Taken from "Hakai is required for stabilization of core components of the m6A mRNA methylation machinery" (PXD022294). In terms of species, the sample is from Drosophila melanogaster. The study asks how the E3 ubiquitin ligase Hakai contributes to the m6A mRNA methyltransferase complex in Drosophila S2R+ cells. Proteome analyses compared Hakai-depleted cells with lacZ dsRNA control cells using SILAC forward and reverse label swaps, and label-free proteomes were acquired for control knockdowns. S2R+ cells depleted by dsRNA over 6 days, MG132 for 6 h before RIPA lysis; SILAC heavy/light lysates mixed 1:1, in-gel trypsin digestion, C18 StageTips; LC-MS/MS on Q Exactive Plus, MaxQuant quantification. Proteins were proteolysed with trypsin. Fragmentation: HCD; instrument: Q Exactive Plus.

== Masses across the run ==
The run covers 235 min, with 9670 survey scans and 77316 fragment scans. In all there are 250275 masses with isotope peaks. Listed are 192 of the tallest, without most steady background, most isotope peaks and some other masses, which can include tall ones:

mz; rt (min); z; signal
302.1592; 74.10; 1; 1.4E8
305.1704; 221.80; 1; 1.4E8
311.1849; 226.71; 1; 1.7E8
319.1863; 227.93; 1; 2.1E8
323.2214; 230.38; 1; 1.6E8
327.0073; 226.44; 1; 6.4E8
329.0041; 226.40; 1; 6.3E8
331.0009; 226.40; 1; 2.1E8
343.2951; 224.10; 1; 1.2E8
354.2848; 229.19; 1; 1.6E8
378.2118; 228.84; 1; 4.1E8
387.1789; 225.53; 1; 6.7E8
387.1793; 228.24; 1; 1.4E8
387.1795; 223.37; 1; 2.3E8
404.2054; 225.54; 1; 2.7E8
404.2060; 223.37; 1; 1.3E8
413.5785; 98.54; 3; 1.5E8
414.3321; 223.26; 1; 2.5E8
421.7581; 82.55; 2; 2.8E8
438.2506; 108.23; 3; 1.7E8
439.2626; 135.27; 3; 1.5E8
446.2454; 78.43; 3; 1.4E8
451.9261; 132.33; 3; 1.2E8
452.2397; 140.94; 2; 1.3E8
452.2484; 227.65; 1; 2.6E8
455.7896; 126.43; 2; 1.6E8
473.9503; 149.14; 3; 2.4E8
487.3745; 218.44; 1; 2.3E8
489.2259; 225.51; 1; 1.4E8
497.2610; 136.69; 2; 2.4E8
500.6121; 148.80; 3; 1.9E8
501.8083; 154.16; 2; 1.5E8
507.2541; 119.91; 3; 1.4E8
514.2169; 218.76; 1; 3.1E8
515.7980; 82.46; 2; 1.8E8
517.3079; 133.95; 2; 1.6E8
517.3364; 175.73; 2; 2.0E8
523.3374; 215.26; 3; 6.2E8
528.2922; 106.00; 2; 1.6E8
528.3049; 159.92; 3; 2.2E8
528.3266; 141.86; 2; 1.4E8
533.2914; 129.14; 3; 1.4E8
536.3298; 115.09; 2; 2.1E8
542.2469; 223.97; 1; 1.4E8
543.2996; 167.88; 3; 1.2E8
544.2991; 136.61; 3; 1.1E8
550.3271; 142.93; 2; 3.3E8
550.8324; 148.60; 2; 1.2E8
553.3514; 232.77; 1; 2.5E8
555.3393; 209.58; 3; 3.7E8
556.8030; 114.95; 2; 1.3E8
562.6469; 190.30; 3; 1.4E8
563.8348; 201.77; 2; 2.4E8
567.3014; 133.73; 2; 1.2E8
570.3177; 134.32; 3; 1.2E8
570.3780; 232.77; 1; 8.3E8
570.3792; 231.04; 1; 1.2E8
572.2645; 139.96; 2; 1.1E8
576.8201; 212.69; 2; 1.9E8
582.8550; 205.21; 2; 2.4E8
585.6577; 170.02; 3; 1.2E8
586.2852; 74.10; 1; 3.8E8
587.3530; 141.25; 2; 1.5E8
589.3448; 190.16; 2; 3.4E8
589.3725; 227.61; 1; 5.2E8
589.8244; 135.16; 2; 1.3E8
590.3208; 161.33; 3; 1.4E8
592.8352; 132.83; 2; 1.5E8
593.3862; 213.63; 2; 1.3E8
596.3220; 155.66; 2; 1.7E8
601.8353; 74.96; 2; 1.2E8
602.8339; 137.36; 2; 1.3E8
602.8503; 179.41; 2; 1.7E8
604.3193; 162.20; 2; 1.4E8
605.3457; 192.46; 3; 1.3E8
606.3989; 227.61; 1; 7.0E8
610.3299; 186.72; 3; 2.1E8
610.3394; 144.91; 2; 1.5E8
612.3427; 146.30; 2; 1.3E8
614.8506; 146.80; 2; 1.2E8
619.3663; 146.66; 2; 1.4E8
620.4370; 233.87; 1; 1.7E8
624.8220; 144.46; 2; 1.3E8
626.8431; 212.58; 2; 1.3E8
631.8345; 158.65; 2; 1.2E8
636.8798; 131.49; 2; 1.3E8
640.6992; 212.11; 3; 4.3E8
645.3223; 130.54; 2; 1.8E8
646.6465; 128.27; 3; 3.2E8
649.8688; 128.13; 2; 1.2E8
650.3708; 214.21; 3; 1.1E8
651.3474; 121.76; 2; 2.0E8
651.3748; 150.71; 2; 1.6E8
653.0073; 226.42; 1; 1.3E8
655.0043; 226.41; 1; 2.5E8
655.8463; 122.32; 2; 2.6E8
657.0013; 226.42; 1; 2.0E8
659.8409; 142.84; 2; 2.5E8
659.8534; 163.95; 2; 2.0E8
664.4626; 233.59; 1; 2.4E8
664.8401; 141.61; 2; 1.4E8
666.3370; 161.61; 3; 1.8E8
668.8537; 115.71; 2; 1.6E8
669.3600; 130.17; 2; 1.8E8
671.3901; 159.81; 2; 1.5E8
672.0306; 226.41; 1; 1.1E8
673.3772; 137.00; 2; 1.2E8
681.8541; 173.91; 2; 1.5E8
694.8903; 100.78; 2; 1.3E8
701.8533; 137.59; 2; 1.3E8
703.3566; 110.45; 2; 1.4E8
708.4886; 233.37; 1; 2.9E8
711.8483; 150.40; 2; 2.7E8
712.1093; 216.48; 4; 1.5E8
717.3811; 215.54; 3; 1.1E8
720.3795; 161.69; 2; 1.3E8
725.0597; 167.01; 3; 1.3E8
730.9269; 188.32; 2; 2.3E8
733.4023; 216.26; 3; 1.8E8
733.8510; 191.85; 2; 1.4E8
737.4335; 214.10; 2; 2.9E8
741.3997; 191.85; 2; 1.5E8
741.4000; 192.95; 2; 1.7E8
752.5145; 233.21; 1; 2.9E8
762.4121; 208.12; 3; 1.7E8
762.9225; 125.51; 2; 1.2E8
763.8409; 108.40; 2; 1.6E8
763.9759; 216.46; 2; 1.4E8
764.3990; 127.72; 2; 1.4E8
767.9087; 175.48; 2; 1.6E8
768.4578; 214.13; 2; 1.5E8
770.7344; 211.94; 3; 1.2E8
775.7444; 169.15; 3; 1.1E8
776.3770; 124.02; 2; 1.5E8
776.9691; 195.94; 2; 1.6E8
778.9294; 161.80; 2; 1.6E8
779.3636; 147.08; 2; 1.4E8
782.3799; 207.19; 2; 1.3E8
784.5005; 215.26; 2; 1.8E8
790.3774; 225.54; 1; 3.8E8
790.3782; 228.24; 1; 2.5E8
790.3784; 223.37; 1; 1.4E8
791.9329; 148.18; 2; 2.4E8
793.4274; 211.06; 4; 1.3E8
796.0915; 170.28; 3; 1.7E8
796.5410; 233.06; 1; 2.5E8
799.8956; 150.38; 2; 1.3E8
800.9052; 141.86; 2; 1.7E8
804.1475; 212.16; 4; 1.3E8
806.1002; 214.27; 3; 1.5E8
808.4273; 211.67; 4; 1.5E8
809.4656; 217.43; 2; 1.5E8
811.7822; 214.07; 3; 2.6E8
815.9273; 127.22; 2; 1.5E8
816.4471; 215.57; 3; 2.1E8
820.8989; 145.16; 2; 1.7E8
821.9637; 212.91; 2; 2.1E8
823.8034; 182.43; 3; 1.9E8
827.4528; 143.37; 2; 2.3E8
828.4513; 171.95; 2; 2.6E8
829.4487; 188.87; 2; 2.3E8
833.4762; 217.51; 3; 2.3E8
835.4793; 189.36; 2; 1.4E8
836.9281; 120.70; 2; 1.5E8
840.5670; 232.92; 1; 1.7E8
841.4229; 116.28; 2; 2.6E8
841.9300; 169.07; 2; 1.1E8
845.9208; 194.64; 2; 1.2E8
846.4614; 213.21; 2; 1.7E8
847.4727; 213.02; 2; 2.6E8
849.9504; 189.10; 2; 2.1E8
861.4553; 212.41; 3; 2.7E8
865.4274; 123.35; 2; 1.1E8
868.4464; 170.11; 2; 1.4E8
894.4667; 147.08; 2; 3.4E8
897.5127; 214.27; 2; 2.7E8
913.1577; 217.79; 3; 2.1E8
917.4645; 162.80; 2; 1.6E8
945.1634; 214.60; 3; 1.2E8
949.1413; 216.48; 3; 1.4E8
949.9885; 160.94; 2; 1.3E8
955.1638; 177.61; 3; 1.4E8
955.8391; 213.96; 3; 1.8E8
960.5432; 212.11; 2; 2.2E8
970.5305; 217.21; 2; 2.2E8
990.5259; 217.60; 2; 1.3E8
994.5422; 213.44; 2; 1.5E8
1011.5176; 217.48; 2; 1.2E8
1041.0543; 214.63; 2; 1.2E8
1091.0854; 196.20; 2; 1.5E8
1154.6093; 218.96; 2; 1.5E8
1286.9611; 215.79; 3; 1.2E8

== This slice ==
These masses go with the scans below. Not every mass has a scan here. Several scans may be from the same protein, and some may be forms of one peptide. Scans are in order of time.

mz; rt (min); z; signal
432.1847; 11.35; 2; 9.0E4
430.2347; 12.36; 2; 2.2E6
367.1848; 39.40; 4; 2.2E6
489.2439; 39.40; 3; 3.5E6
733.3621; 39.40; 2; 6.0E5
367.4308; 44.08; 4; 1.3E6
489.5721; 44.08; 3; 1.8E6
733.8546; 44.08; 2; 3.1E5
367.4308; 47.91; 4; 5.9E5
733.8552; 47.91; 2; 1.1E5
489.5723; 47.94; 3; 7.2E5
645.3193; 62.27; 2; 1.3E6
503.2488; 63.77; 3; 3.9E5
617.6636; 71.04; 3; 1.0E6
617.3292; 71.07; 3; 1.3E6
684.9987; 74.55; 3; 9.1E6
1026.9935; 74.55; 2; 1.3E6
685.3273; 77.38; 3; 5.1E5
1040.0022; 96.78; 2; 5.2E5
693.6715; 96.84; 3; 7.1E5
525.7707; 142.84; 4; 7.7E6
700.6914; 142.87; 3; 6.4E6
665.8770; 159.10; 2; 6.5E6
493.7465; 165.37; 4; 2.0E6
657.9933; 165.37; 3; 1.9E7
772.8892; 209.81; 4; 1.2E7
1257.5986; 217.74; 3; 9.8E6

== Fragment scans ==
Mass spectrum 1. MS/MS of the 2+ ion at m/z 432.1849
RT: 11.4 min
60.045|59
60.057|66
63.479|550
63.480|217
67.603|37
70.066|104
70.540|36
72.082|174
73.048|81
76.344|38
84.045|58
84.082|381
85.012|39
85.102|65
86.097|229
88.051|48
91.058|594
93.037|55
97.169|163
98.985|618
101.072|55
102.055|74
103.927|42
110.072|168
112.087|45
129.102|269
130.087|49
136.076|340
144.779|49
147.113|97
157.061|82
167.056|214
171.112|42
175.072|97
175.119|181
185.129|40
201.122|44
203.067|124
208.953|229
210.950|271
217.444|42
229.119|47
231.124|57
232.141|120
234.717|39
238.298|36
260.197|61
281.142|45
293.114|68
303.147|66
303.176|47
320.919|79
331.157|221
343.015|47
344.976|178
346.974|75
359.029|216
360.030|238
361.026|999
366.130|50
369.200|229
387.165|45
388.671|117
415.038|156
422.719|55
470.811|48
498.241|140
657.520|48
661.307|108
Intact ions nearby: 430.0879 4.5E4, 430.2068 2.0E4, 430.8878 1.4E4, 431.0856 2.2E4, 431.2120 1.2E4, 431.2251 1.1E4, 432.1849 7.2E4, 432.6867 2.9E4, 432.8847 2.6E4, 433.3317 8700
Best match: SDYEHGR (fairly confident)
Protein: Sodium/potassium-transporting ATPase subunit alpha (Atpalpha, P13607)
Peak assignments:
- immonium Y, 136.076
- y3, 369.200
- y5²⁺, 331.157
- y1, 175.119
- immonium H, 110.072
- y4, 498.241
- b2, 203.067
- y2, 232.141
- y6²⁺, 388.671
- y5, 661.307
- a2, 175.072
- immonium E, 102.055
- a1, 60.045
- immonium E-H2O, 84.045
- b3, 366.130
- immonium R-NH3, 112.087

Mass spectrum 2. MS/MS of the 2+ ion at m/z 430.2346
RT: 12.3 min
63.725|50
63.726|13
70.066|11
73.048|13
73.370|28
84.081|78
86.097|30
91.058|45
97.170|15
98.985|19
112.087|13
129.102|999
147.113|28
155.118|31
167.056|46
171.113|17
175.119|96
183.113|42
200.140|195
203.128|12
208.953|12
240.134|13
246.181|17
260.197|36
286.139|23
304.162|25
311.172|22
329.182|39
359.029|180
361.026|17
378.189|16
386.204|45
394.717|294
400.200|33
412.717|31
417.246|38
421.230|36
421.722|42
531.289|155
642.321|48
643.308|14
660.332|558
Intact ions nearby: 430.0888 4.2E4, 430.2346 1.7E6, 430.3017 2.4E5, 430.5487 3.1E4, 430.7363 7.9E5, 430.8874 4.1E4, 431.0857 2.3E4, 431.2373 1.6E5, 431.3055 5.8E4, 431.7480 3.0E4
Best match: AKENLER (confident)
Protein: Sodium/potassium-transporting ATPase subunit alpha (Atpalpha, P13607)
Peak assignments:
- y5, 660.332
- y6²⁺, 394.717
- b2, 200.140
- y4, 531.289
- y1, 175.119
- immonium K-NH3, 84.081
- y5-H2O, 642.321
- y6-NH3²⁺, 386.204
- p-NH3²⁺, 421.722
- b2-NH3, 183.113
- b3, 329.182
- y3, 417.246
- p-H2O²⁺, 421.230
- immonium L/I, 86.097
- y2, 304.162
- b3-H2O, 311.172
- y5-NH3, 643.308
- immonium R-NH3, 112.087

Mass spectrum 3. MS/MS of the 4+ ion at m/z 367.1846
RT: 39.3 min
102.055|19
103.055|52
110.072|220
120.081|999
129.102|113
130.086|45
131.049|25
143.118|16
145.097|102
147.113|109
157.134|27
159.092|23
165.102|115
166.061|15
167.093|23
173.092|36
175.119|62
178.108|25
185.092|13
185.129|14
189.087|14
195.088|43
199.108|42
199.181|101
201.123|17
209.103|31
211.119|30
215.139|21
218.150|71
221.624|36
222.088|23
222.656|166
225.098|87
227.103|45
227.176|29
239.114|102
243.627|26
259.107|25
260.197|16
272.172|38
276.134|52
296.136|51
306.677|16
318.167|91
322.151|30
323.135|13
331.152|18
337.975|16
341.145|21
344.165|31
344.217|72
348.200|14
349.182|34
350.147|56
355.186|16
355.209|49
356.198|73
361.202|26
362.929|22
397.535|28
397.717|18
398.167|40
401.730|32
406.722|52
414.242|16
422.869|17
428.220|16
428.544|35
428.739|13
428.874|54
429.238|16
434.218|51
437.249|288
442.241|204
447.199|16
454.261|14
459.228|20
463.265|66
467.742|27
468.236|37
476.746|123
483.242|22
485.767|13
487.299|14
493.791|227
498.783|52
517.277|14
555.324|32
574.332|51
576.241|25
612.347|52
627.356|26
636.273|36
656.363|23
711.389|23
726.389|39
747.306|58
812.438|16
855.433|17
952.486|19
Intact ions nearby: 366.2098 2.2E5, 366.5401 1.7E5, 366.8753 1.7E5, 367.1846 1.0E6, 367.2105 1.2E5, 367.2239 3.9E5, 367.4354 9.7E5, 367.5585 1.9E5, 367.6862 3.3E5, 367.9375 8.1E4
Best match: FQTHPENGLSHAK (confident)
Protein: Sodium/potassium-transporting ATPase subunit alpha (Atpalpha, P13607)
Peak assignments:
- immonium F, 120.081
- immonium H, 110.072
- y4, 442.241
- y9²⁺, 476.746
- y1-H2O, 129.102
- y1, 147.113
- TH internal, 239.114
- y9³⁺, 318.167
- SH internal, 225.098
- y2, 218.150
- y6, 612.347
- b2, 276.134
- SHA internal, 296.136
- y3, 355.209
- PE internal, 227.103
- y1-NH3, 130.086
- PE-CO internal, 199.108
- PENG internal, 398.167
- y7, 726.389
- y9-NH3²⁺, 468.236
- y4²⁺, 221.624
- y5, 555.324
- HA internal, 209.103
- TH-CO internal, 211.119
- y11³⁺, 397.535
- y9-H2O²⁺, 467.742
- y3²⁺, 178.108
- b2-NH3, 259.107
- p-NH3⁴⁺, 362.929
- PEN internal, 341.145
- immonium E, 102.055
- y9, 952.486
- y8, 855.433
- y2-NH3, 201.123
- y6²⁺, 306.677
- y8²⁺, 428.220
- y7-NH3²⁺, 355.186
- b8-H2O²⁺, 447.199
- PEN-H2O internal, 323.135
Looks chimeric with: TAITHSALQR (3+, m/z 366.54): b2 173.092, y1 175.119, y4 487.299, y5 574.332, y6 711.389, y7 812.438

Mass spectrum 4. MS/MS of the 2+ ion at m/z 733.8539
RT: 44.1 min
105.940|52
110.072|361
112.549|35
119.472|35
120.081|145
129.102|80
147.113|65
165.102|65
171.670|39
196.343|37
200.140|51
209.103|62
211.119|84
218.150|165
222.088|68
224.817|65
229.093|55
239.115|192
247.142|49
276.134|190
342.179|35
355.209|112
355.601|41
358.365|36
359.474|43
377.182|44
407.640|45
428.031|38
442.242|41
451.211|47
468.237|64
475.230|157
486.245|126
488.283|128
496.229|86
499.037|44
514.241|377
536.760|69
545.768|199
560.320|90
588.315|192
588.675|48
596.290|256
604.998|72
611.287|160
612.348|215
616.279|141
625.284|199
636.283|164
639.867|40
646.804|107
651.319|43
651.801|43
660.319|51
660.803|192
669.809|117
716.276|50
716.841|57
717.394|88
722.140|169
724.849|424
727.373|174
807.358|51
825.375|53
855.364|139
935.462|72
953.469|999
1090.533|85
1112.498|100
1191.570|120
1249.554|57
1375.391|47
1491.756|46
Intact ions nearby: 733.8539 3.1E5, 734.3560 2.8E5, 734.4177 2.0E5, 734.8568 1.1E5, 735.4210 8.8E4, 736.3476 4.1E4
Against scan 3, the neutral mass is about 0.98 Da heavier. Shared peaks include scan 3's b2, y1, y2, y3, y4 and y6. Shifted by that mass: that scan's y7 to 727.373, y9 to 953.469.
Best match: FQTHPEN(+0.98)GLSHAK (confident)
Protein: Sodium/potassium-transporting ATPase subunit alpha (Atpalpha, P13607)
Peak assignments:
- y9, 953.469
- p-H2O²⁺, 724.849
- b4, 514.241
- immonium H, 110.072
- y11²⁺, 596.290
- y6, 612.348
- b11²⁺, 625.284
- y10²⁺, 545.768
- TH internal, 239.115
- b12²⁺, 660.803
- b2, 276.134
- y7, 727.373
- y2, 218.150
- immonium F, 120.081
- b11-H2O²⁺, 616.279
- b7, 855.364
- a4, 486.245
- y11, 1191.570
- y3, 355.209
- b10, 1112.498
- b4-H2O, 496.229
- y10, 1090.533
- TH-CO internal, 211.119
- y1-H2O, 129.102
- y9-H2O, 935.462
- y10-H2O²⁺, 536.760
- y1, 147.113
- y9-H2O²⁺, 468.237
- HA internal, 209.103
- b11, 1249.554
- y12²⁺, 660.319
- y2-H2O, 200.140
- b3, 377.182
- y12-H2O²⁺, 651.319
- b12-H2O²⁺, 651.801
- y4, 442.242

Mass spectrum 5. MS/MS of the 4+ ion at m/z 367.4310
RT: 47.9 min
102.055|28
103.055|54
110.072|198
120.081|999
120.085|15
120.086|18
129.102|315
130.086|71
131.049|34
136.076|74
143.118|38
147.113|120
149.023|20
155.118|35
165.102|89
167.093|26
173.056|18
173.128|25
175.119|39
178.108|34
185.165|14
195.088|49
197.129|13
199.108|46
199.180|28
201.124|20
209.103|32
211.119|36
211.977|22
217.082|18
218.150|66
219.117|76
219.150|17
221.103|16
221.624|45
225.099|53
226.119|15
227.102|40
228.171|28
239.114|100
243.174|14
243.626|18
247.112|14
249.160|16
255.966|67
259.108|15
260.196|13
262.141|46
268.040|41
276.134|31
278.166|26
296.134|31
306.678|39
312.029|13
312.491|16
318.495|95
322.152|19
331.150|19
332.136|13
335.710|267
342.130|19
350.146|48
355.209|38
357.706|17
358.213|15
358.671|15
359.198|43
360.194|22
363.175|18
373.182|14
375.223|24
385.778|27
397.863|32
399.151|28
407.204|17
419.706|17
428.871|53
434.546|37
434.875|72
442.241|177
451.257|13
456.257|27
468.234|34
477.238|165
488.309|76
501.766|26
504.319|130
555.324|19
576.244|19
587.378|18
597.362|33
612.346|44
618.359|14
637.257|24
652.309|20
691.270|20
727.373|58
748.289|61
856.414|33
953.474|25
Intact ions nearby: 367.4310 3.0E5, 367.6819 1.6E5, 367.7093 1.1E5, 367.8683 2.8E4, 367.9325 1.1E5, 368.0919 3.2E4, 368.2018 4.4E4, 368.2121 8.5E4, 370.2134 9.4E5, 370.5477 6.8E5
The same neutral mass as scan 4, in a different charge state, but 4 min later. Shared peaks include that scan's b2, y1, y2, y3, y4, y6, y7 and y9.
Best match: FQTHPEN(+0.98)GLSHAK (confident)
Protein: Sodium/potassium-transporting ATPase subunit alpha (Atpalpha, P13607)
Peak assignments:
- immonium F, 120.081
- y1-H2O, 129.102
- immonium H, 110.072
- y4, 442.241
- y9²⁺, 477.238
- y1, 147.113
- TH internal, 239.114
- y9³⁺, 318.495
- y1-NH3, 130.086
- y2, 218.150
- y7, 727.373
- SH internal, 225.099
- PE-CO internal, 199.108
- y4²⁺, 221.624
- y6, 612.346
- PE internal, 227.102
- y6²⁺, 306.678
- y3, 355.209
- TH-CO internal, 211.119
- y9-H2O²⁺, 468.234
- y3²⁺, 178.108
- y8, 856.414
- y11³⁺, 397.863
- HA internal, 209.103
- SHA internal, 296.134
- b2, 276.134
- PEN(+0.98)G internal, 399.151
- immonium E, 102.055
- y5²⁺, 278.166
- y9, 953.474
- y2-NH3, 201.124
- y5, 555.324
- PEN(+0.98) internal, 342.130
- p-NH3⁴⁺, 363.175
- N(+0.98)G internal, 173.056
- y8-H2O²⁺, 419.706
- TH-H2O internal, 221.103
- b2-NH3, 259.108

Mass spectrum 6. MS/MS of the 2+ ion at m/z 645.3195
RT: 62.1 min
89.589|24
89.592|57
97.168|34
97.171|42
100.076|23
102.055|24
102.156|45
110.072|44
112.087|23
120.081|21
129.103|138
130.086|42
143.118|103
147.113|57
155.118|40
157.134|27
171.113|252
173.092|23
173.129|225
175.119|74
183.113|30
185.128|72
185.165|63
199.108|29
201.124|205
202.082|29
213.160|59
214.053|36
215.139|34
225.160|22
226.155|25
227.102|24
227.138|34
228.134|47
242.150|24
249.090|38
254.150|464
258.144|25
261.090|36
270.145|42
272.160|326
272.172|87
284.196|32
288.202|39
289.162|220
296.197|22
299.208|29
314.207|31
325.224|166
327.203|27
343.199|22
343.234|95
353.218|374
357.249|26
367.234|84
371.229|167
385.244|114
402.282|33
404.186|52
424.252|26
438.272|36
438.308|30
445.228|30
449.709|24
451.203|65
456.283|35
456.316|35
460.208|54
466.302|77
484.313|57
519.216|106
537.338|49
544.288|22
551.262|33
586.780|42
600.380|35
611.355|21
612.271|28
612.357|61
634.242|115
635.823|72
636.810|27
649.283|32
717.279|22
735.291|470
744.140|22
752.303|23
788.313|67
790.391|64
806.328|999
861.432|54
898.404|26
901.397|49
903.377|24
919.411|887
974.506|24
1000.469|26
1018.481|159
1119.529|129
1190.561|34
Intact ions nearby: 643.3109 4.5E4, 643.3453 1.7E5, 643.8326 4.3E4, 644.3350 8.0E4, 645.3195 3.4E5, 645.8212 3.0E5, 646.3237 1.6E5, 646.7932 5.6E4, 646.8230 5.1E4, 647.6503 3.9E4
Best match: VATVIATDDDNR (confident)
Protein: Sodium/potassium-transporting ATPase subunit alpha (Atpalpha, P13607)
Peak assignments:
- y7, 806.328
- y8, 919.411
- y6, 735.291
- b3-H2O, 254.150
- b4-H2O, 353.218
- b3, 272.160
- b2, 171.113
- TV-CO internal, 173.129
- y2, 289.162
- TV internal, 201.124
- b4, 371.229
- y9, 1018.481
- y10, 1119.529
- y5, 634.242
- ATVI internal, 385.244
- y4, 519.216
- a2, 143.118
- a4, 343.234
- b5-H2O, 466.302
- y1, 175.119
- IA internal, 185.128
- y7-H2O, 788.313
- y8-H2O²⁺, 451.203
- VI-CO internal, 185.165
- VI internal, 213.160
- b5, 484.313
- y8²⁺, 460.208
- y3, 404.186
- b6-H2O, 537.338
- y8-H2O, 901.397
- y11-H2O²⁺, 586.780
- a5, 456.316
- y11, 1190.561
- y10-H2O²⁺, 551.262
- VIA internal, 284.196
- TVI internal, 314.207
- TV-H2O internal, 183.113
- p-NH3²⁺, 636.810
- IA-CO internal, 157.134
- y9-H2O, 1000.469
- AT internal, 173.092
- immonium R-NH3, 112.087
- TVI-H2O internal, 296.197
- y6-H2O, 717.279

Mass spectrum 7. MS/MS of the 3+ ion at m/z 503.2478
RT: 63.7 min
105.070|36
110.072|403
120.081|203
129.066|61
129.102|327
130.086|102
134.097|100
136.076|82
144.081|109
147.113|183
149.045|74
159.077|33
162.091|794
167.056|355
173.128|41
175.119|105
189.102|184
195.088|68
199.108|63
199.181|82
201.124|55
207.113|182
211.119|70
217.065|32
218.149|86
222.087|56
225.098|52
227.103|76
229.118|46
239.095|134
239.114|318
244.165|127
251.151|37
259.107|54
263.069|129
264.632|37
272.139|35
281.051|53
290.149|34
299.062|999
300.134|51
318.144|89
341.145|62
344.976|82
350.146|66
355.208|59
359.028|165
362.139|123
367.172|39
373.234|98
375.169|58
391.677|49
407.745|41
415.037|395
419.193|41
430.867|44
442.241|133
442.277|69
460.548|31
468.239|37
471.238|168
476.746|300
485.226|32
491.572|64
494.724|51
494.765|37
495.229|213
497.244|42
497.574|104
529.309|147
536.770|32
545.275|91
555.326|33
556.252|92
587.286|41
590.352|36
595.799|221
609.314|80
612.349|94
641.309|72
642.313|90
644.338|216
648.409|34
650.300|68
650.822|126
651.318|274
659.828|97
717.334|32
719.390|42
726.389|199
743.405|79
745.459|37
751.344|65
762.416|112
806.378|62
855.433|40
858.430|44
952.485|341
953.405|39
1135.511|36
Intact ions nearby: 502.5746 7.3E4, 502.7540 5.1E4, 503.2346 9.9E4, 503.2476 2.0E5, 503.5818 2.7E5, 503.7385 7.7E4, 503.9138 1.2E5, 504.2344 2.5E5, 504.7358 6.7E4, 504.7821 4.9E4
Against scan 3, this peptide measures about 42.01 Da heavier. Recurring here: that scan's y3, y4, y5, y6, y7, y8, y9 and y9²⁺. Moved by the same mass: that scan's b2 to 318.144.
Best match: (+42.01)-FQTHPENGLSHAK (leaning)
Protein: Sodium/potassium-transporting ATPase subunit alpha (Atpalpha, P13607), if the peptide is right
Peak assignments:
- a1, 162.091
- immonium H, 110.072
- y9, 952.485
- y1-H2O, 129.102
- y9²⁺, 476.746
- y12-NH3²⁺, 651.318
- y11²⁺, 595.799
- immonium F, 120.081
- y7, 726.389
- y1, 147.113
- y4, 442.241
- y12-H2O²⁺, 650.822
- p-NH3³⁺, 497.574
- y1-NH3, 130.086
- y12²⁺, 659.828
- y6, 612.349
- b4, 556.252
- y10²⁺, 545.275
- b2, 318.144
- y2, 218.149
- PEN internal, 341.145
- y3, 355.208
- y2-NH3, 201.124
- b2-H2O, 300.134
- b6²⁺, 391.677
- p-H2O³⁺, 497.244
- y11-NH3²⁺, 587.286
- b3, 419.193
- y8, 855.433
- QTH internal, 367.172
- b8, 953.405
- b10-H2O, 1135.511
- a2, 290.149
- y5, 555.326

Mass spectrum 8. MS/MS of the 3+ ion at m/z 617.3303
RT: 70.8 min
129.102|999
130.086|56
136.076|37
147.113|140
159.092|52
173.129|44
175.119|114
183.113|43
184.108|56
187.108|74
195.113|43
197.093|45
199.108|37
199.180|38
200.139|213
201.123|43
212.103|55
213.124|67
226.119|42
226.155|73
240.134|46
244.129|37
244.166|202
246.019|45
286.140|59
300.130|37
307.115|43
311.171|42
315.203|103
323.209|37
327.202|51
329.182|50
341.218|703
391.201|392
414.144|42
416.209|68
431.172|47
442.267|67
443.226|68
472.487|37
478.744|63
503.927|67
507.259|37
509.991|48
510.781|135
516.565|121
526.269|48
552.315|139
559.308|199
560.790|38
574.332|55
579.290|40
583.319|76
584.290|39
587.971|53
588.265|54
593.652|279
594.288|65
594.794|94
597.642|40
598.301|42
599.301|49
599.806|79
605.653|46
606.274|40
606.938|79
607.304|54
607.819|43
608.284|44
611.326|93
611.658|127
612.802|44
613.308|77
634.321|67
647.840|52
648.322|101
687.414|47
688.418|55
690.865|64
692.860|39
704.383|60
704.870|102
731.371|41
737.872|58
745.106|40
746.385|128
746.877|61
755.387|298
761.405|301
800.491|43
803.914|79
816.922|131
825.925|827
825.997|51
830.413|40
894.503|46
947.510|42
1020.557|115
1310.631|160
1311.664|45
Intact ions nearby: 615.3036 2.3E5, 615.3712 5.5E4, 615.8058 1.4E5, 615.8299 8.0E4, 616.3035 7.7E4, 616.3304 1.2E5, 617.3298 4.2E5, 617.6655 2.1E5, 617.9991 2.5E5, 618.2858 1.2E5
Best match: AKENLERDGPNALTPPK (confident)
Protein: Sodium/potassium-transporting ATPase subunit alpha (Atpalpha, P13607)
Peak assignments:
- y1-H2O, 129.102
- y15²⁺, 825.925
- y3, 341.218
- y14²⁺, 761.405
- b14²⁺, 755.387
- y16³⁺, 593.652
- b2, 200.139
- y2, 244.166
- y1, 147.113
- y15-H2O²⁺, 816.922
- b14-H2O²⁺, 746.385
- p-NH3³⁺, 611.658
- b12²⁺, 648.322
- p-H2O³⁺, 611.326
- b15²⁺, 803.914
- y11²⁺, 583.319
- y2-H2O, 226.155
- b4, 443.226
- y4-NH3²⁺, 213.124
- y4, 442.267
- b8²⁺, 478.744
- b14-NH3²⁺, 746.877
- y13²⁺, 704.383
- y1-NH3, 130.086
- PN-CO internal, 184.108
- PN internal, 212.103
- y12²⁺, 647.840
- b3, 329.182
- y9, 894.503
- b11²⁺, 612.802
- PP internal, 195.113
- b2-NH3, 183.113
- b3-H2O, 311.171
- TP internal, 199.108
- y3-H2O, 323.209
- b9²⁺, 507.259

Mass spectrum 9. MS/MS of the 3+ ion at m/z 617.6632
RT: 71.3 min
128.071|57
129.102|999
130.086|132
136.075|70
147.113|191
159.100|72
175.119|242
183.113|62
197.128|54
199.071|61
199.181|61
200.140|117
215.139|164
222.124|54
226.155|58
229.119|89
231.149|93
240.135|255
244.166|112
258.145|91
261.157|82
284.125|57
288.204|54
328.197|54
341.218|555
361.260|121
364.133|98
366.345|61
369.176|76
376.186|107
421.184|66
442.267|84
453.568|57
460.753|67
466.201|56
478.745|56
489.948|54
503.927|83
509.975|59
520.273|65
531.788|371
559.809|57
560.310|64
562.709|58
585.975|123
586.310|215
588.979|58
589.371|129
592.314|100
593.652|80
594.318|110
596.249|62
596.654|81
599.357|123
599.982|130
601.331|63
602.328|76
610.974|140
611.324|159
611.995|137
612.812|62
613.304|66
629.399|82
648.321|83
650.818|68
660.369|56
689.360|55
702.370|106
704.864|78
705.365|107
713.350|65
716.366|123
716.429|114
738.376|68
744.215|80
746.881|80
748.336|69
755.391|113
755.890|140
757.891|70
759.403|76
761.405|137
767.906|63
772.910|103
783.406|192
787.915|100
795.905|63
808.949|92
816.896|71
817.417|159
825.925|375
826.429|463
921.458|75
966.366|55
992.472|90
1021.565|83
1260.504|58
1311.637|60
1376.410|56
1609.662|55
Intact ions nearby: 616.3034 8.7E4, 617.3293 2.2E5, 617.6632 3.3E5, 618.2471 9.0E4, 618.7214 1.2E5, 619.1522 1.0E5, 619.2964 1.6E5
Best match: AKENLERDGPNALTPPK at M+1 (confident)
Protein: Sodium/potassium-transporting ATPase subunit alpha (Atpalpha, P13607)
Peak assignments:
- y1-H2O, 129.102
- y3, 341.218
- y15²⁺ 13C, 826.429
- y15²⁺, 825.925
- y1, 147.113
- p-H2O³⁺, 611.324
- y15-NH3²⁺, 817.417
- b14²⁺ 13C, 755.890
- y14²⁺, 761.405
- y1-NH3, 130.086
- b2, 200.140
- b14²⁺, 755.391
- y2, 244.166
- b13²⁺ 13C, 705.365
- y4, 442.267
- b12²⁺, 648.321
- b14-NH3²⁺, 746.881
- y16³⁺, 593.652
- b13²⁺, 704.864
- b2-NH3, 183.113
- y2-H2O, 226.155
- b8²⁺, 478.745

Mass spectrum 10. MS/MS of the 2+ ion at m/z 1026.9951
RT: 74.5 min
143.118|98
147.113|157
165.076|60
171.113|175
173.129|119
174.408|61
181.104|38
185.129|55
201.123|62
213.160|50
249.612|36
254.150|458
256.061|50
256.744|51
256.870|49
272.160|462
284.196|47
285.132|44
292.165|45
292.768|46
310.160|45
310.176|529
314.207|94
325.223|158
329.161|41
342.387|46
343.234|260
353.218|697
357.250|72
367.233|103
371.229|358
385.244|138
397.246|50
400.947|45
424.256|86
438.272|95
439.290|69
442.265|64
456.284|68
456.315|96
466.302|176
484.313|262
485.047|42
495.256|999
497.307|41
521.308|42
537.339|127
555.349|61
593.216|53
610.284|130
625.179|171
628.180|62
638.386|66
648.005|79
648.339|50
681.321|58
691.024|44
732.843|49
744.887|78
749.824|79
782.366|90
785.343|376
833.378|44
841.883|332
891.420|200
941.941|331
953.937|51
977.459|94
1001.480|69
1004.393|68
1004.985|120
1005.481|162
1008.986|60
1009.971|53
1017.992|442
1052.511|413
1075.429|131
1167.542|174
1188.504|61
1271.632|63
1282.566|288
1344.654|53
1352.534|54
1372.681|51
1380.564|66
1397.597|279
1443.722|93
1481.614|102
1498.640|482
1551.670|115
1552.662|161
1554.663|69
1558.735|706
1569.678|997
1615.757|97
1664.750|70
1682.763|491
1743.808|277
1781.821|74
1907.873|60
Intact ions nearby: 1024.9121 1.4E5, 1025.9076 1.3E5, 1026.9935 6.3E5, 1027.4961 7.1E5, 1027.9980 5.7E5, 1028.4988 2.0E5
Compared with scan 6, the neutral mass is about 763.35 Da heavier. Shared peaks include scan 6's b2, b3, b4 and b5. Shifted by that mass: that scan's y2 to 1052.511 (y9 here), y3 to 1167.542 (y10 here), y4 to 1282.566 (y11 here), y5 to 1397.597 (y12 here), y6 to 1498.640 (y13 here).
Best match: VATVIATDDDNRTADGQYK (confident)
Protein: Sodium/potassium-transporting ATPase subunit alpha (Atpalpha, P13607)
Peak assignments:
- y4, 495.256
- y14, 1569.678
- b15, 1558.735
- b4-H2O, 353.218
- y2, 310.176
- y15, 1682.763
- y13, 1498.640
- b3, 272.160
- b3-H2O, 254.150
- p-H2O²⁺, 1017.992
- y9, 1052.511
- y14²⁺, 785.343
- b4, 371.229
- y15²⁺, 841.883
- y17²⁺, 941.941
- y11, 1282.566
- y12, 1397.597
- b17, 1743.808
- b5, 484.313
- a4, 343.234
- y16²⁺, 891.420
- b5-H2O, 466.302
- b2, 171.113
- y10, 1167.542
- y14-NH3, 1552.662
- y1, 147.113
- ATVI internal, 385.244
- y5, 610.284
- b6-H2O, 537.339
- TV-CO internal, 173.129
- y14-H2O, 1551.670
- y13-NH3, 1481.614
- a2, 143.118
- b16, 1615.757
- a5, 456.315
- TVI internal, 314.207
- y18²⁺, 977.459
- y7, 782.366
- y13²⁺, 749.824
- y16, 1781.821
- y15-H2O, 1664.750
- b10, 1001.480
- y12-NH3, 1380.564
- b7-H2O, 638.386
- b12, 1271.632
- TV internal, 201.123
- b6, 555.349
- y6, 681.321
- IA internal, 185.129
- b18²⁺, 953.937
- b13, 1372.681
- VI internal, 213.160
- VIA internal, 284.196
- y2-H2O, 292.165
- y15-NH3²⁺, 833.378

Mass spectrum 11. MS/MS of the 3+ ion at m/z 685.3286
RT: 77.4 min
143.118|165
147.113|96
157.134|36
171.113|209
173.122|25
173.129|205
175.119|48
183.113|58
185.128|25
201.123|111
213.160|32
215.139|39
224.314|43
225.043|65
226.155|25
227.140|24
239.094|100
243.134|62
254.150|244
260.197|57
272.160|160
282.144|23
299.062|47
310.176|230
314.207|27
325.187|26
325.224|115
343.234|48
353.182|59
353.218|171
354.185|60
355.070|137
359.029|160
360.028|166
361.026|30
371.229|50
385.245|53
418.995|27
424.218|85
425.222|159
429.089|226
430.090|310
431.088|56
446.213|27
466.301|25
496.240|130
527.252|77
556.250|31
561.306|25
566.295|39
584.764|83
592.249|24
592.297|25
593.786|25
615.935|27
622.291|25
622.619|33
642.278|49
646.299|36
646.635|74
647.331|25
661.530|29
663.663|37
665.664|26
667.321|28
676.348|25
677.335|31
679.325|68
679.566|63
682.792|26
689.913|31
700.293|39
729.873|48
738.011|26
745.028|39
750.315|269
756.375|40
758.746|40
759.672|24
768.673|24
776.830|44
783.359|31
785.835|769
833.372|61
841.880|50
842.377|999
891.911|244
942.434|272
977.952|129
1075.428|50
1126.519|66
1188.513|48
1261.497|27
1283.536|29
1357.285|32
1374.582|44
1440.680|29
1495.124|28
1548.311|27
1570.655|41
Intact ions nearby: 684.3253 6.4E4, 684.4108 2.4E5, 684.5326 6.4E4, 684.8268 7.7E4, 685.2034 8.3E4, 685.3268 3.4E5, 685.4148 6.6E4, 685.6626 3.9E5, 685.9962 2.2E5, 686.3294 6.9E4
Against scan 10, this peptide measures about 0.99 Da heavier. Recurring here: scan 10's b2, b3, b4, y1 and y2. Moved by the same mass, divided by the ion's charge: scan 10's y4 to 496.240, y7 to 783.359, y13²⁺ to 750.315, y14 to 1570.655, y14²⁺ to 785.835.
Best match: VATVIATDDDNRTADGQ(+0.98)YK (fairly confident)
Protein: Sodium/potassium-transporting ATPase subunit alpha (Atpalpha, P13607)
Peak assignments:
- y15²⁺, 842.377
- y14²⁺, 785.835
- y17²⁺, 942.434
- y13²⁺, 750.315
- b3-H2O, 254.150
- y16²⁺, 891.911
- y2, 310.176
- b2, 171.113
- TV-CO internal, 173.129
- b4-H2O, 353.218
- a2, 143.118
- b3, 272.160
- y4, 496.240
- y18²⁺, 977.952
- TV internal, 201.123
- y1, 147.113
- y10²⁺, 584.764
- y9²⁺, 527.252
- p-H2O³⁺, 679.325
- y15-H2O²⁺, 833.372
- TV-H2O internal, 183.113
- ATVI internal, 385.245
- b4, 371.229
- y11²⁺, 642.278
- a4, 343.234
- y14-H2O²⁺, 776.830
- y14, 1570.655
- IA-CO internal, 157.134
- VI internal, 213.160
- y7, 783.359
- TVI internal, 314.207
- IA internal, 185.128
- b5-H2O, 466.301

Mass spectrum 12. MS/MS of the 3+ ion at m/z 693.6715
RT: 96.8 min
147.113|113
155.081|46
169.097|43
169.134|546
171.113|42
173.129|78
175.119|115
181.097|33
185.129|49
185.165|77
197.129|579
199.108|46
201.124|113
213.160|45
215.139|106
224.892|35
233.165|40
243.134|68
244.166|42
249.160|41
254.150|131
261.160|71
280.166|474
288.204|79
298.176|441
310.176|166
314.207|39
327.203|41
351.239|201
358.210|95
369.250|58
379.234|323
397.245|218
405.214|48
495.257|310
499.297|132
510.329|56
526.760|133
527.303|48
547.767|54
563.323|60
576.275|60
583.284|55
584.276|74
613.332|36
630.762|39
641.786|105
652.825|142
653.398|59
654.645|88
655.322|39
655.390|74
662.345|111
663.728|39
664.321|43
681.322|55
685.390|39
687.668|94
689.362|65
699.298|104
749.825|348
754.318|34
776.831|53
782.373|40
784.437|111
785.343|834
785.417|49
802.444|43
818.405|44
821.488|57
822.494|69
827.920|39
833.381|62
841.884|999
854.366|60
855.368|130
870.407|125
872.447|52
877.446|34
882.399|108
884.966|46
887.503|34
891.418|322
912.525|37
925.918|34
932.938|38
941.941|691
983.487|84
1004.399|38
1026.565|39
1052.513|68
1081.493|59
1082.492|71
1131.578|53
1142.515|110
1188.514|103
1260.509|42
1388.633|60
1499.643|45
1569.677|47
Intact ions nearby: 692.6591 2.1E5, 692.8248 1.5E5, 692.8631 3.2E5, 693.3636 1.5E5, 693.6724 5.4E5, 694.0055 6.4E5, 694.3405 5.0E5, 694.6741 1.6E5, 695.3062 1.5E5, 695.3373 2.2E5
Relative to scan 10, the neutral mass is about 26.02 Da heavier. Recurring here: scan 10's y7, y9, y13²⁺, y14, y14²⁺, y15²⁺, y16²⁺ and y17²⁺. Moved by the same mass: that scan's b2 to 197.129, b3 to 298.176, b4 to 397.245, b5 to 510.329.
Best match: (+26.02)-VATVIATDDDNRTADGQYK (fairly confident)
Protein: Sodium/potassium-transporting ATPase subunit alpha (Atpalpha, P13607)
Peak assignments:
- y15²⁺, 841.884
- y14²⁺, 785.343
- y17²⁺, 941.941
- b2, 197.129
- a2, 169.134
- b3-H2O, 280.166
- b3, 298.176
- y13²⁺, 749.825
- b4-H2O, 379.234
- y16²⁺, 891.418
- y4, 495.257
- b4, 397.245
- y2, 310.176
- y9²⁺, 526.760
- y1, 147.113
- TV internal, 201.124
- y11²⁺, 641.786
- y12²⁺, 699.298
- p-H2O³⁺, 687.668
- TV-CO internal, 173.129
- VI-CO internal, 185.165
- y10²⁺, 584.276
- y9, 1052.513
- a4, 369.250
- b5, 510.329
- y6, 681.322
- y14-NH3²⁺, 776.831
- IA internal, 185.129
- y14, 1569.677
- VI internal, 213.160
- y7, 782.373
- TVI internal, 314.207
- y17-H2O²⁺, 932.938

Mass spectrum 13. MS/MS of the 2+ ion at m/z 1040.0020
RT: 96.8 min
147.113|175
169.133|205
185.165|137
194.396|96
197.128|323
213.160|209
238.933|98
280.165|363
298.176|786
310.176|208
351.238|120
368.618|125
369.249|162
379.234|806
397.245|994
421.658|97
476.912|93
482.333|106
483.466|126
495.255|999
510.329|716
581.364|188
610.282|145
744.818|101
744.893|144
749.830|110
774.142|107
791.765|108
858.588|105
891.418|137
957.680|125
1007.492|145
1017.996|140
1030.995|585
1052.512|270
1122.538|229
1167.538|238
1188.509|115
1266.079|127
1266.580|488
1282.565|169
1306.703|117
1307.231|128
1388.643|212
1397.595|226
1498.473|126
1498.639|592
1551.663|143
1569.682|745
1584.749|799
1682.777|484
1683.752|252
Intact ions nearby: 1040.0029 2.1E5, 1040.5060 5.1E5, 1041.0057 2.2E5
The same neutral mass as scan 12, in a different charge state and at about the same time. Recurring here: that scan's b5, y1, y2, y4, y9, y13²⁺, y14 and y16²⁺.
Best match: (+26.02)-VATVIATDDDNRTADGQYK (fairly confident)
Protein: Sodium/potassium-transporting ATPase subunit alpha (Atpalpha, P13607)
Peak assignments:
- y4, 495.255
- b4, 397.245
- b4-H2O, 379.234
- b15, 1584.749
- b3, 298.176
- y14, 1569.682
- b5, 510.329
- y13, 1498.639
- p-H2O²⁺, 1030.995
- b3-H2O, 280.165
- b2, 197.128
- y9, 1052.512
- y10, 1167.538
- y12, 1397.595
- VI internal, 213.160
- y2, 310.176
- a2, 169.133
- b6, 581.364
- y1, 147.113
- y11, 1282.565
- a4, 369.249
- y5, 610.282
- y14-H2O, 1551.663
- y16²⁺, 891.418
- VI-CO internal, 185.165
- y13²⁺, 749.830
- a5, 482.333

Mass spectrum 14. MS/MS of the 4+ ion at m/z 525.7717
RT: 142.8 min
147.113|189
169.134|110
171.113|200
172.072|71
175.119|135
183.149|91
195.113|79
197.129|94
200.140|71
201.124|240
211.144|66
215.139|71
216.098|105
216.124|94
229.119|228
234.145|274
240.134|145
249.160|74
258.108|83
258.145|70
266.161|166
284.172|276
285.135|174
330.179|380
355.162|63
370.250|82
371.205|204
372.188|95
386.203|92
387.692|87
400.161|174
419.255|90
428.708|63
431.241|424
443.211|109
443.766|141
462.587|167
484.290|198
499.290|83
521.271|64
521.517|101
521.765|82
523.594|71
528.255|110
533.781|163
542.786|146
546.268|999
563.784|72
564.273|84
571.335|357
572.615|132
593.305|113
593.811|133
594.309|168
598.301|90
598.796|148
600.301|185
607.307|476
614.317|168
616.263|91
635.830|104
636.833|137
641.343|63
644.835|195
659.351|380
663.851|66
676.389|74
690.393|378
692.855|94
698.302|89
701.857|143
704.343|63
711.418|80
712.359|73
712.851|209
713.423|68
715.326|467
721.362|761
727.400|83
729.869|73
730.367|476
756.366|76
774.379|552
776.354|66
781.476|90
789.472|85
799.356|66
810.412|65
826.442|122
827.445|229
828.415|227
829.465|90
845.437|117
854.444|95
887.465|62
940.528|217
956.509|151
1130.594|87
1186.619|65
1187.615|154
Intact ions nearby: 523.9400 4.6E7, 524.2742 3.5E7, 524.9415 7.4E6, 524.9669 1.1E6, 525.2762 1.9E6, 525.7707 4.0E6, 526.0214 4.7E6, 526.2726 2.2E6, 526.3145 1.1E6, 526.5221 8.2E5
Best match: KENLDDLKQELDIDFHK (confident)
Protein: Sodium/potassium-transporting ATPase subunit alpha (Atpalpha, P13607)
Peak assignments:
- y4, 546.268
- b12²⁺, 721.362
- y6, 774.379
- b10²⁺, 607.307
- b6, 715.326
- y3, 431.241
- y5²⁺, 330.179
- y5, 659.351
- y2, 284.172
- LD-CO internal, 201.124
- LD internal, 229.119
- b7, 828.415
- b12-NH3²⁺, 712.851
- y1, 147.113
- b5, 600.301
- DFH internal, 400.161
- FH internal, 285.135
- y11³⁺, 462.587
- y2-H2O, 266.161
- b9-H2O²⁺, 533.781
- b8, 956.509
- b10-NH3²⁺, 598.796
- b9²⁺, 542.786
- b2-H2O, 240.134
- y10²⁺, 636.833
- y4-H2O, 528.255
- p-NH3⁴⁺, 521.517
- b3, 372.188
- y3²⁺, 216.124
- KQE internal, 386.203
- b10-H2O²⁺, 598.301
- b6-NH3, 698.302
- y6²⁺, 387.692
- y9-NH3²⁺, 564.273
- QE internal, 258.108
- LKQE internal, 499.290
- p-NH3⁴⁺ 13C, 521.765
- y6-H2O, 756.366
- b12-H2O²⁺, 712.359
- y9-H2O²⁺, 563.784
- b2, 258.145
- b11²⁺, 663.851
- p-H2O⁴⁺, 521.271
- y5-H2O, 641.343
- b3-NH3, 355.162
- y7, 887.465

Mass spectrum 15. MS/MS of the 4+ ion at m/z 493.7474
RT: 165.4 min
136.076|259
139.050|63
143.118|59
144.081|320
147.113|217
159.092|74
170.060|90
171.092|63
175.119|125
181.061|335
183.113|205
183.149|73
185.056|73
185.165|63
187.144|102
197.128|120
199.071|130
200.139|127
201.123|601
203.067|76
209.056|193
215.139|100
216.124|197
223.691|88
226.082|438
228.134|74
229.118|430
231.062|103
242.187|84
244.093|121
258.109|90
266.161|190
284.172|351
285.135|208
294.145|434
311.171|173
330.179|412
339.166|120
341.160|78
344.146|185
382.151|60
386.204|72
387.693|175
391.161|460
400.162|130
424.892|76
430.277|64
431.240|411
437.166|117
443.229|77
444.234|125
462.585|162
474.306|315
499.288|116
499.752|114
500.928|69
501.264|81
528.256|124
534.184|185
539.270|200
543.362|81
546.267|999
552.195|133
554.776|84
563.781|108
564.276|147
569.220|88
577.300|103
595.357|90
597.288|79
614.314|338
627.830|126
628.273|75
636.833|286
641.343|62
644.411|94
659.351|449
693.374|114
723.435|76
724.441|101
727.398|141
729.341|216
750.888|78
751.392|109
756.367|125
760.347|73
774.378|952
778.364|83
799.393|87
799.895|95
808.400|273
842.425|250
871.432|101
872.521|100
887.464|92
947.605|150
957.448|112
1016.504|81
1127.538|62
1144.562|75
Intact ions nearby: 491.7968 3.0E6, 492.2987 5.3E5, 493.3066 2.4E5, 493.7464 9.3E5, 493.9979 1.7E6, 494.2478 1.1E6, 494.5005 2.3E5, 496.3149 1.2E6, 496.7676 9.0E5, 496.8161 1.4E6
Compared with scan 14, this peptide measures about 128.10 Da lighter. Recurring here: scan 14's y4, y5, y5²⁺, y6, y6²⁺, y7, y10²⁺ and y11³⁺. Moved by the same mass: that scan's b3 to 244.093 (b2 here).
Best match: ENLDDLKQELDIDFHK (confident)
Protein: Sodium/potassium-transporting ATPase subunit alpha (Atpalpha, P13607)
Peak assignments:
- y4, 546.267
- y6, 774.378
- LD-CO internal, 201.123
- y5, 659.351
- b2-H2O, 226.082
- LD internal, 229.118
- y5²⁺, 330.179
- y3, 431.240
- y2, 284.172
- y10²⁺, 636.833
- y13²⁺, 808.400
- y1, 147.113
- FH internal, 285.135
- y13³⁺, 539.270
- y3²⁺, 216.124
- y2-H2O, 266.161
- LDD internal, 344.146
- y6²⁺, 387.693
- y11³⁺, 462.585
- y9-NH3²⁺, 564.276
- DFH internal, 400.162
- NL-CO internal, 200.139
- y10-H2O²⁺, 627.830
- y6-H2O, 756.367
- y7²⁺, 444.234
- y4-H2O, 528.256
- b2, 244.093
- b3-H2O, 339.166
- LKQE internal, 499.288
- y11²⁺, 693.374
- y8-H2O²⁺, 499.752
- y12²⁺ 13C, 751.392
- y9-H2O²⁺, 563.781
- DD internal, 231.062
- y13-NH3²⁺, 799.895
- y7, 887.464
- QE internal, 258.109
- b5-H2O, 569.220
- y13-H2O²⁺, 799.393
- LK internal, 242.187
- y8, 1016.504
- y12³⁺ 13C, 501.264
- y12²⁺, 750.888
- DD-CO internal, 203.067
- y10³⁺, 424.892
- y9, 1144.562
- NL internal, 228.134
- KQE internal, 386.204
- y12³⁺, 500.928
- y5-H2O, 641.343
- y9-NH3, 1127.538

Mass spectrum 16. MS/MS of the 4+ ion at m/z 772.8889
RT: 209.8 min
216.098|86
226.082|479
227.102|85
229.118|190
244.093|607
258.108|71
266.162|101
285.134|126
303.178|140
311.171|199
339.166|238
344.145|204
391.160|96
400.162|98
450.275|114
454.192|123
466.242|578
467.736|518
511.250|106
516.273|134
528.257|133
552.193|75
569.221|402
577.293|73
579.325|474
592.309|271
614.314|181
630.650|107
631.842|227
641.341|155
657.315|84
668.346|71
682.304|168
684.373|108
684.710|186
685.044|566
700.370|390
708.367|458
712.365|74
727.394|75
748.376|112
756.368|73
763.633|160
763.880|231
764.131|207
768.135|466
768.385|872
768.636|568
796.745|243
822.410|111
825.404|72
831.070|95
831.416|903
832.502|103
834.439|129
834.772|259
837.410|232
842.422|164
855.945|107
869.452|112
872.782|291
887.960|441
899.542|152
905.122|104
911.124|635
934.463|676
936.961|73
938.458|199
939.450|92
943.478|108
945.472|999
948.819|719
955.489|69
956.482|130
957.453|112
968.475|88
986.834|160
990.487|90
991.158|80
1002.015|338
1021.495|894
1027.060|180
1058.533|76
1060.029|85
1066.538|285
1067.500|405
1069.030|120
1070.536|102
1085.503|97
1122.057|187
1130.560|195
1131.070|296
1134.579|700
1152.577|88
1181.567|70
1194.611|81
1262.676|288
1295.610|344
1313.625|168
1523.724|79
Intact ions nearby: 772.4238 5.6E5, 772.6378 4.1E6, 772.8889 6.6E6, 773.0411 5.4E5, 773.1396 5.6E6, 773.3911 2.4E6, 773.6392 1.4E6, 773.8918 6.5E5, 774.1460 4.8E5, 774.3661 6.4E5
Best match: ENLDDLKQELDIDFHKISPEELYQR at M+1 (confident)
Protein: Sodium/potassium-transporting ATPase subunit alpha (Atpalpha, P13607)
Peak assignments:
- y15²⁺, 945.472
- y13²⁺, 831.416
- y8, 1021.495
- p-NH3⁴⁺, 768.385
- y23³⁺, 948.819
- y9, 1134.579
- y7, 934.463
- y22³⁺, 911.124
- b2, 244.093
- y3, 466.242
- p-NH3⁴⁺ 13C, 768.636
- y7²⁺, 467.736
- b2-H2O, 226.082
- y4, 579.325
- p-H2O⁴⁺, 768.135
- y5, 708.367
- y14²⁺, 887.960
- b9-H2O, 1067.500
- b5-H2O, 569.221
- y11²⁺, 700.370
- b11-H2O, 1295.610
- y16²⁺, 1002.015
- y18²⁺ 13C, 1131.070
- y21³⁺, 872.782
- y10, 1262.676
- y17²⁺, 1066.538
- y14³⁺, 592.309
- y20³⁺ 13C, 834.772
- y19³⁺, 796.745
- b3-H2O, 339.166
- y6, 837.410
- y10²⁺, 631.842
- LDD internal, 344.145
- b8-H2O, 938.458
- y18²⁺, 1130.560
- LD internal, 229.118
- y18-NH3²⁺, 1122.057
- b6-H2O, 682.304
- b11, 1313.625
- y24³⁺, 986.834
- y2, 303.178
- y12³⁺, 516.273
- DFHK internal, 528.257
- y20³⁺, 834.439
- FH internal, 285.134
- b4-H2O, 454.192
- b18-NH3²⁺, 1069.030
- y13-H2O²⁺, 822.410
- y15³⁺, 630.650
- y8²⁺, 511.250
- HK internal, 266.162
- DFH internal, 400.162
- b9, 1085.503
- b8-NH3, 939.450
- b16-H2O²⁺, 968.475
- a2, 216.098
- PE internal, 227.102
- b11²⁺, 657.315
- y19²⁺, 1194.611
- b13-H2O, 1523.724
- y15-NH3²⁺, 936.961
- QE internal, 258.108
- y16³⁺, 668.346
- b10-NH3, 1181.567

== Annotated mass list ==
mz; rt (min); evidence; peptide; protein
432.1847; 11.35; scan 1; SDYEHGR; Atpalpha
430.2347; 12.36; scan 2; AKENLER; Atpalpha
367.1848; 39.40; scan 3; FQTHPENGLSHAK; Atpalpha
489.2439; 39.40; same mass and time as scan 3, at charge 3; FQTHPENGLSHAK; Atpalpha
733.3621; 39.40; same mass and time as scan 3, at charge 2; FQTHPENGLSHAK; Atpalpha
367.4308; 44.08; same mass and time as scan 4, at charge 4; FQTHPEN(+0.98)GLSHAK; Atpalpha
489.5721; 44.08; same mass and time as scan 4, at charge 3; FQTHPEN(+0.98)GLSHAK; Atpalpha
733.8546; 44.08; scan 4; FQTHPEN(+0.98)GLSHAK; Atpalpha
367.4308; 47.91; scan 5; FQTHPEN(+0.98)GLSHAK; Atpalpha
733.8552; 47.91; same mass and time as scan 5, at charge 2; FQTHPEN(+0.98)GLSHAK; Atpalpha
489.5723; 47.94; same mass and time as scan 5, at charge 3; FQTHPEN(+0.98)GLSHAK; Atpalpha
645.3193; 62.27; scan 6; VATVIATDDDNR; Atpalpha
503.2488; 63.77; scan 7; (+42.01)-FQTHPENGLSHAK (uncertain); Atpalpha, if the peptide is right
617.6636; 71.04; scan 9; AKENLERDGPNALTPPK at M+1; Atpalpha
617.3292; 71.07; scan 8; AKENLERDGPNALTPPK; Atpalpha
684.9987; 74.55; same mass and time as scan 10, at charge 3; VATVIATDDDNRTADGQYK; Atpalpha
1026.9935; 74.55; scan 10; VATVIATDDDNRTADGQYK; Atpalpha
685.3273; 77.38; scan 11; VATVIATDDDNRTADGQ(+0.98)YK; Atpalpha
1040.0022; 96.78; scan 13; (+26.02)-VATVIATDDDNRTADGQYK; Atpalpha
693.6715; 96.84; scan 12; (+26.02)-VATVIATDDDNRTADGQYK; Atpalpha
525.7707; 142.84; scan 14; KENLDDLKQELDIDFHK; Atpalpha
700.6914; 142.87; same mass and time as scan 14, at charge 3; KENLDDLKQELDIDFHK; Atpalpha
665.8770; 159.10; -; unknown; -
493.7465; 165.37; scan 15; ENLDDLKQELDIDFHK; Atpalpha
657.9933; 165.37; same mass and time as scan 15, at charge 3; ENLDDLKQELDIDFHK; Atpalpha
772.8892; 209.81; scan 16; ENLDDLKQELDIDFHKISPEELYQR at M+1; Atpalpha
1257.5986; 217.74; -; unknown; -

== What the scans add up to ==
- Scans 1, 2, 3, 4, 5, 6, 8, 9, 10, 11, 12, 13, 14, 15 and 16: 9 peptides of Sodium/potassium-transporting ATPase subunit alpha (Atpalpha, P13607). These scans cover residues 5-11, 17-35 and 47-102 of its 1041 residues. Scan 7 may belong here too.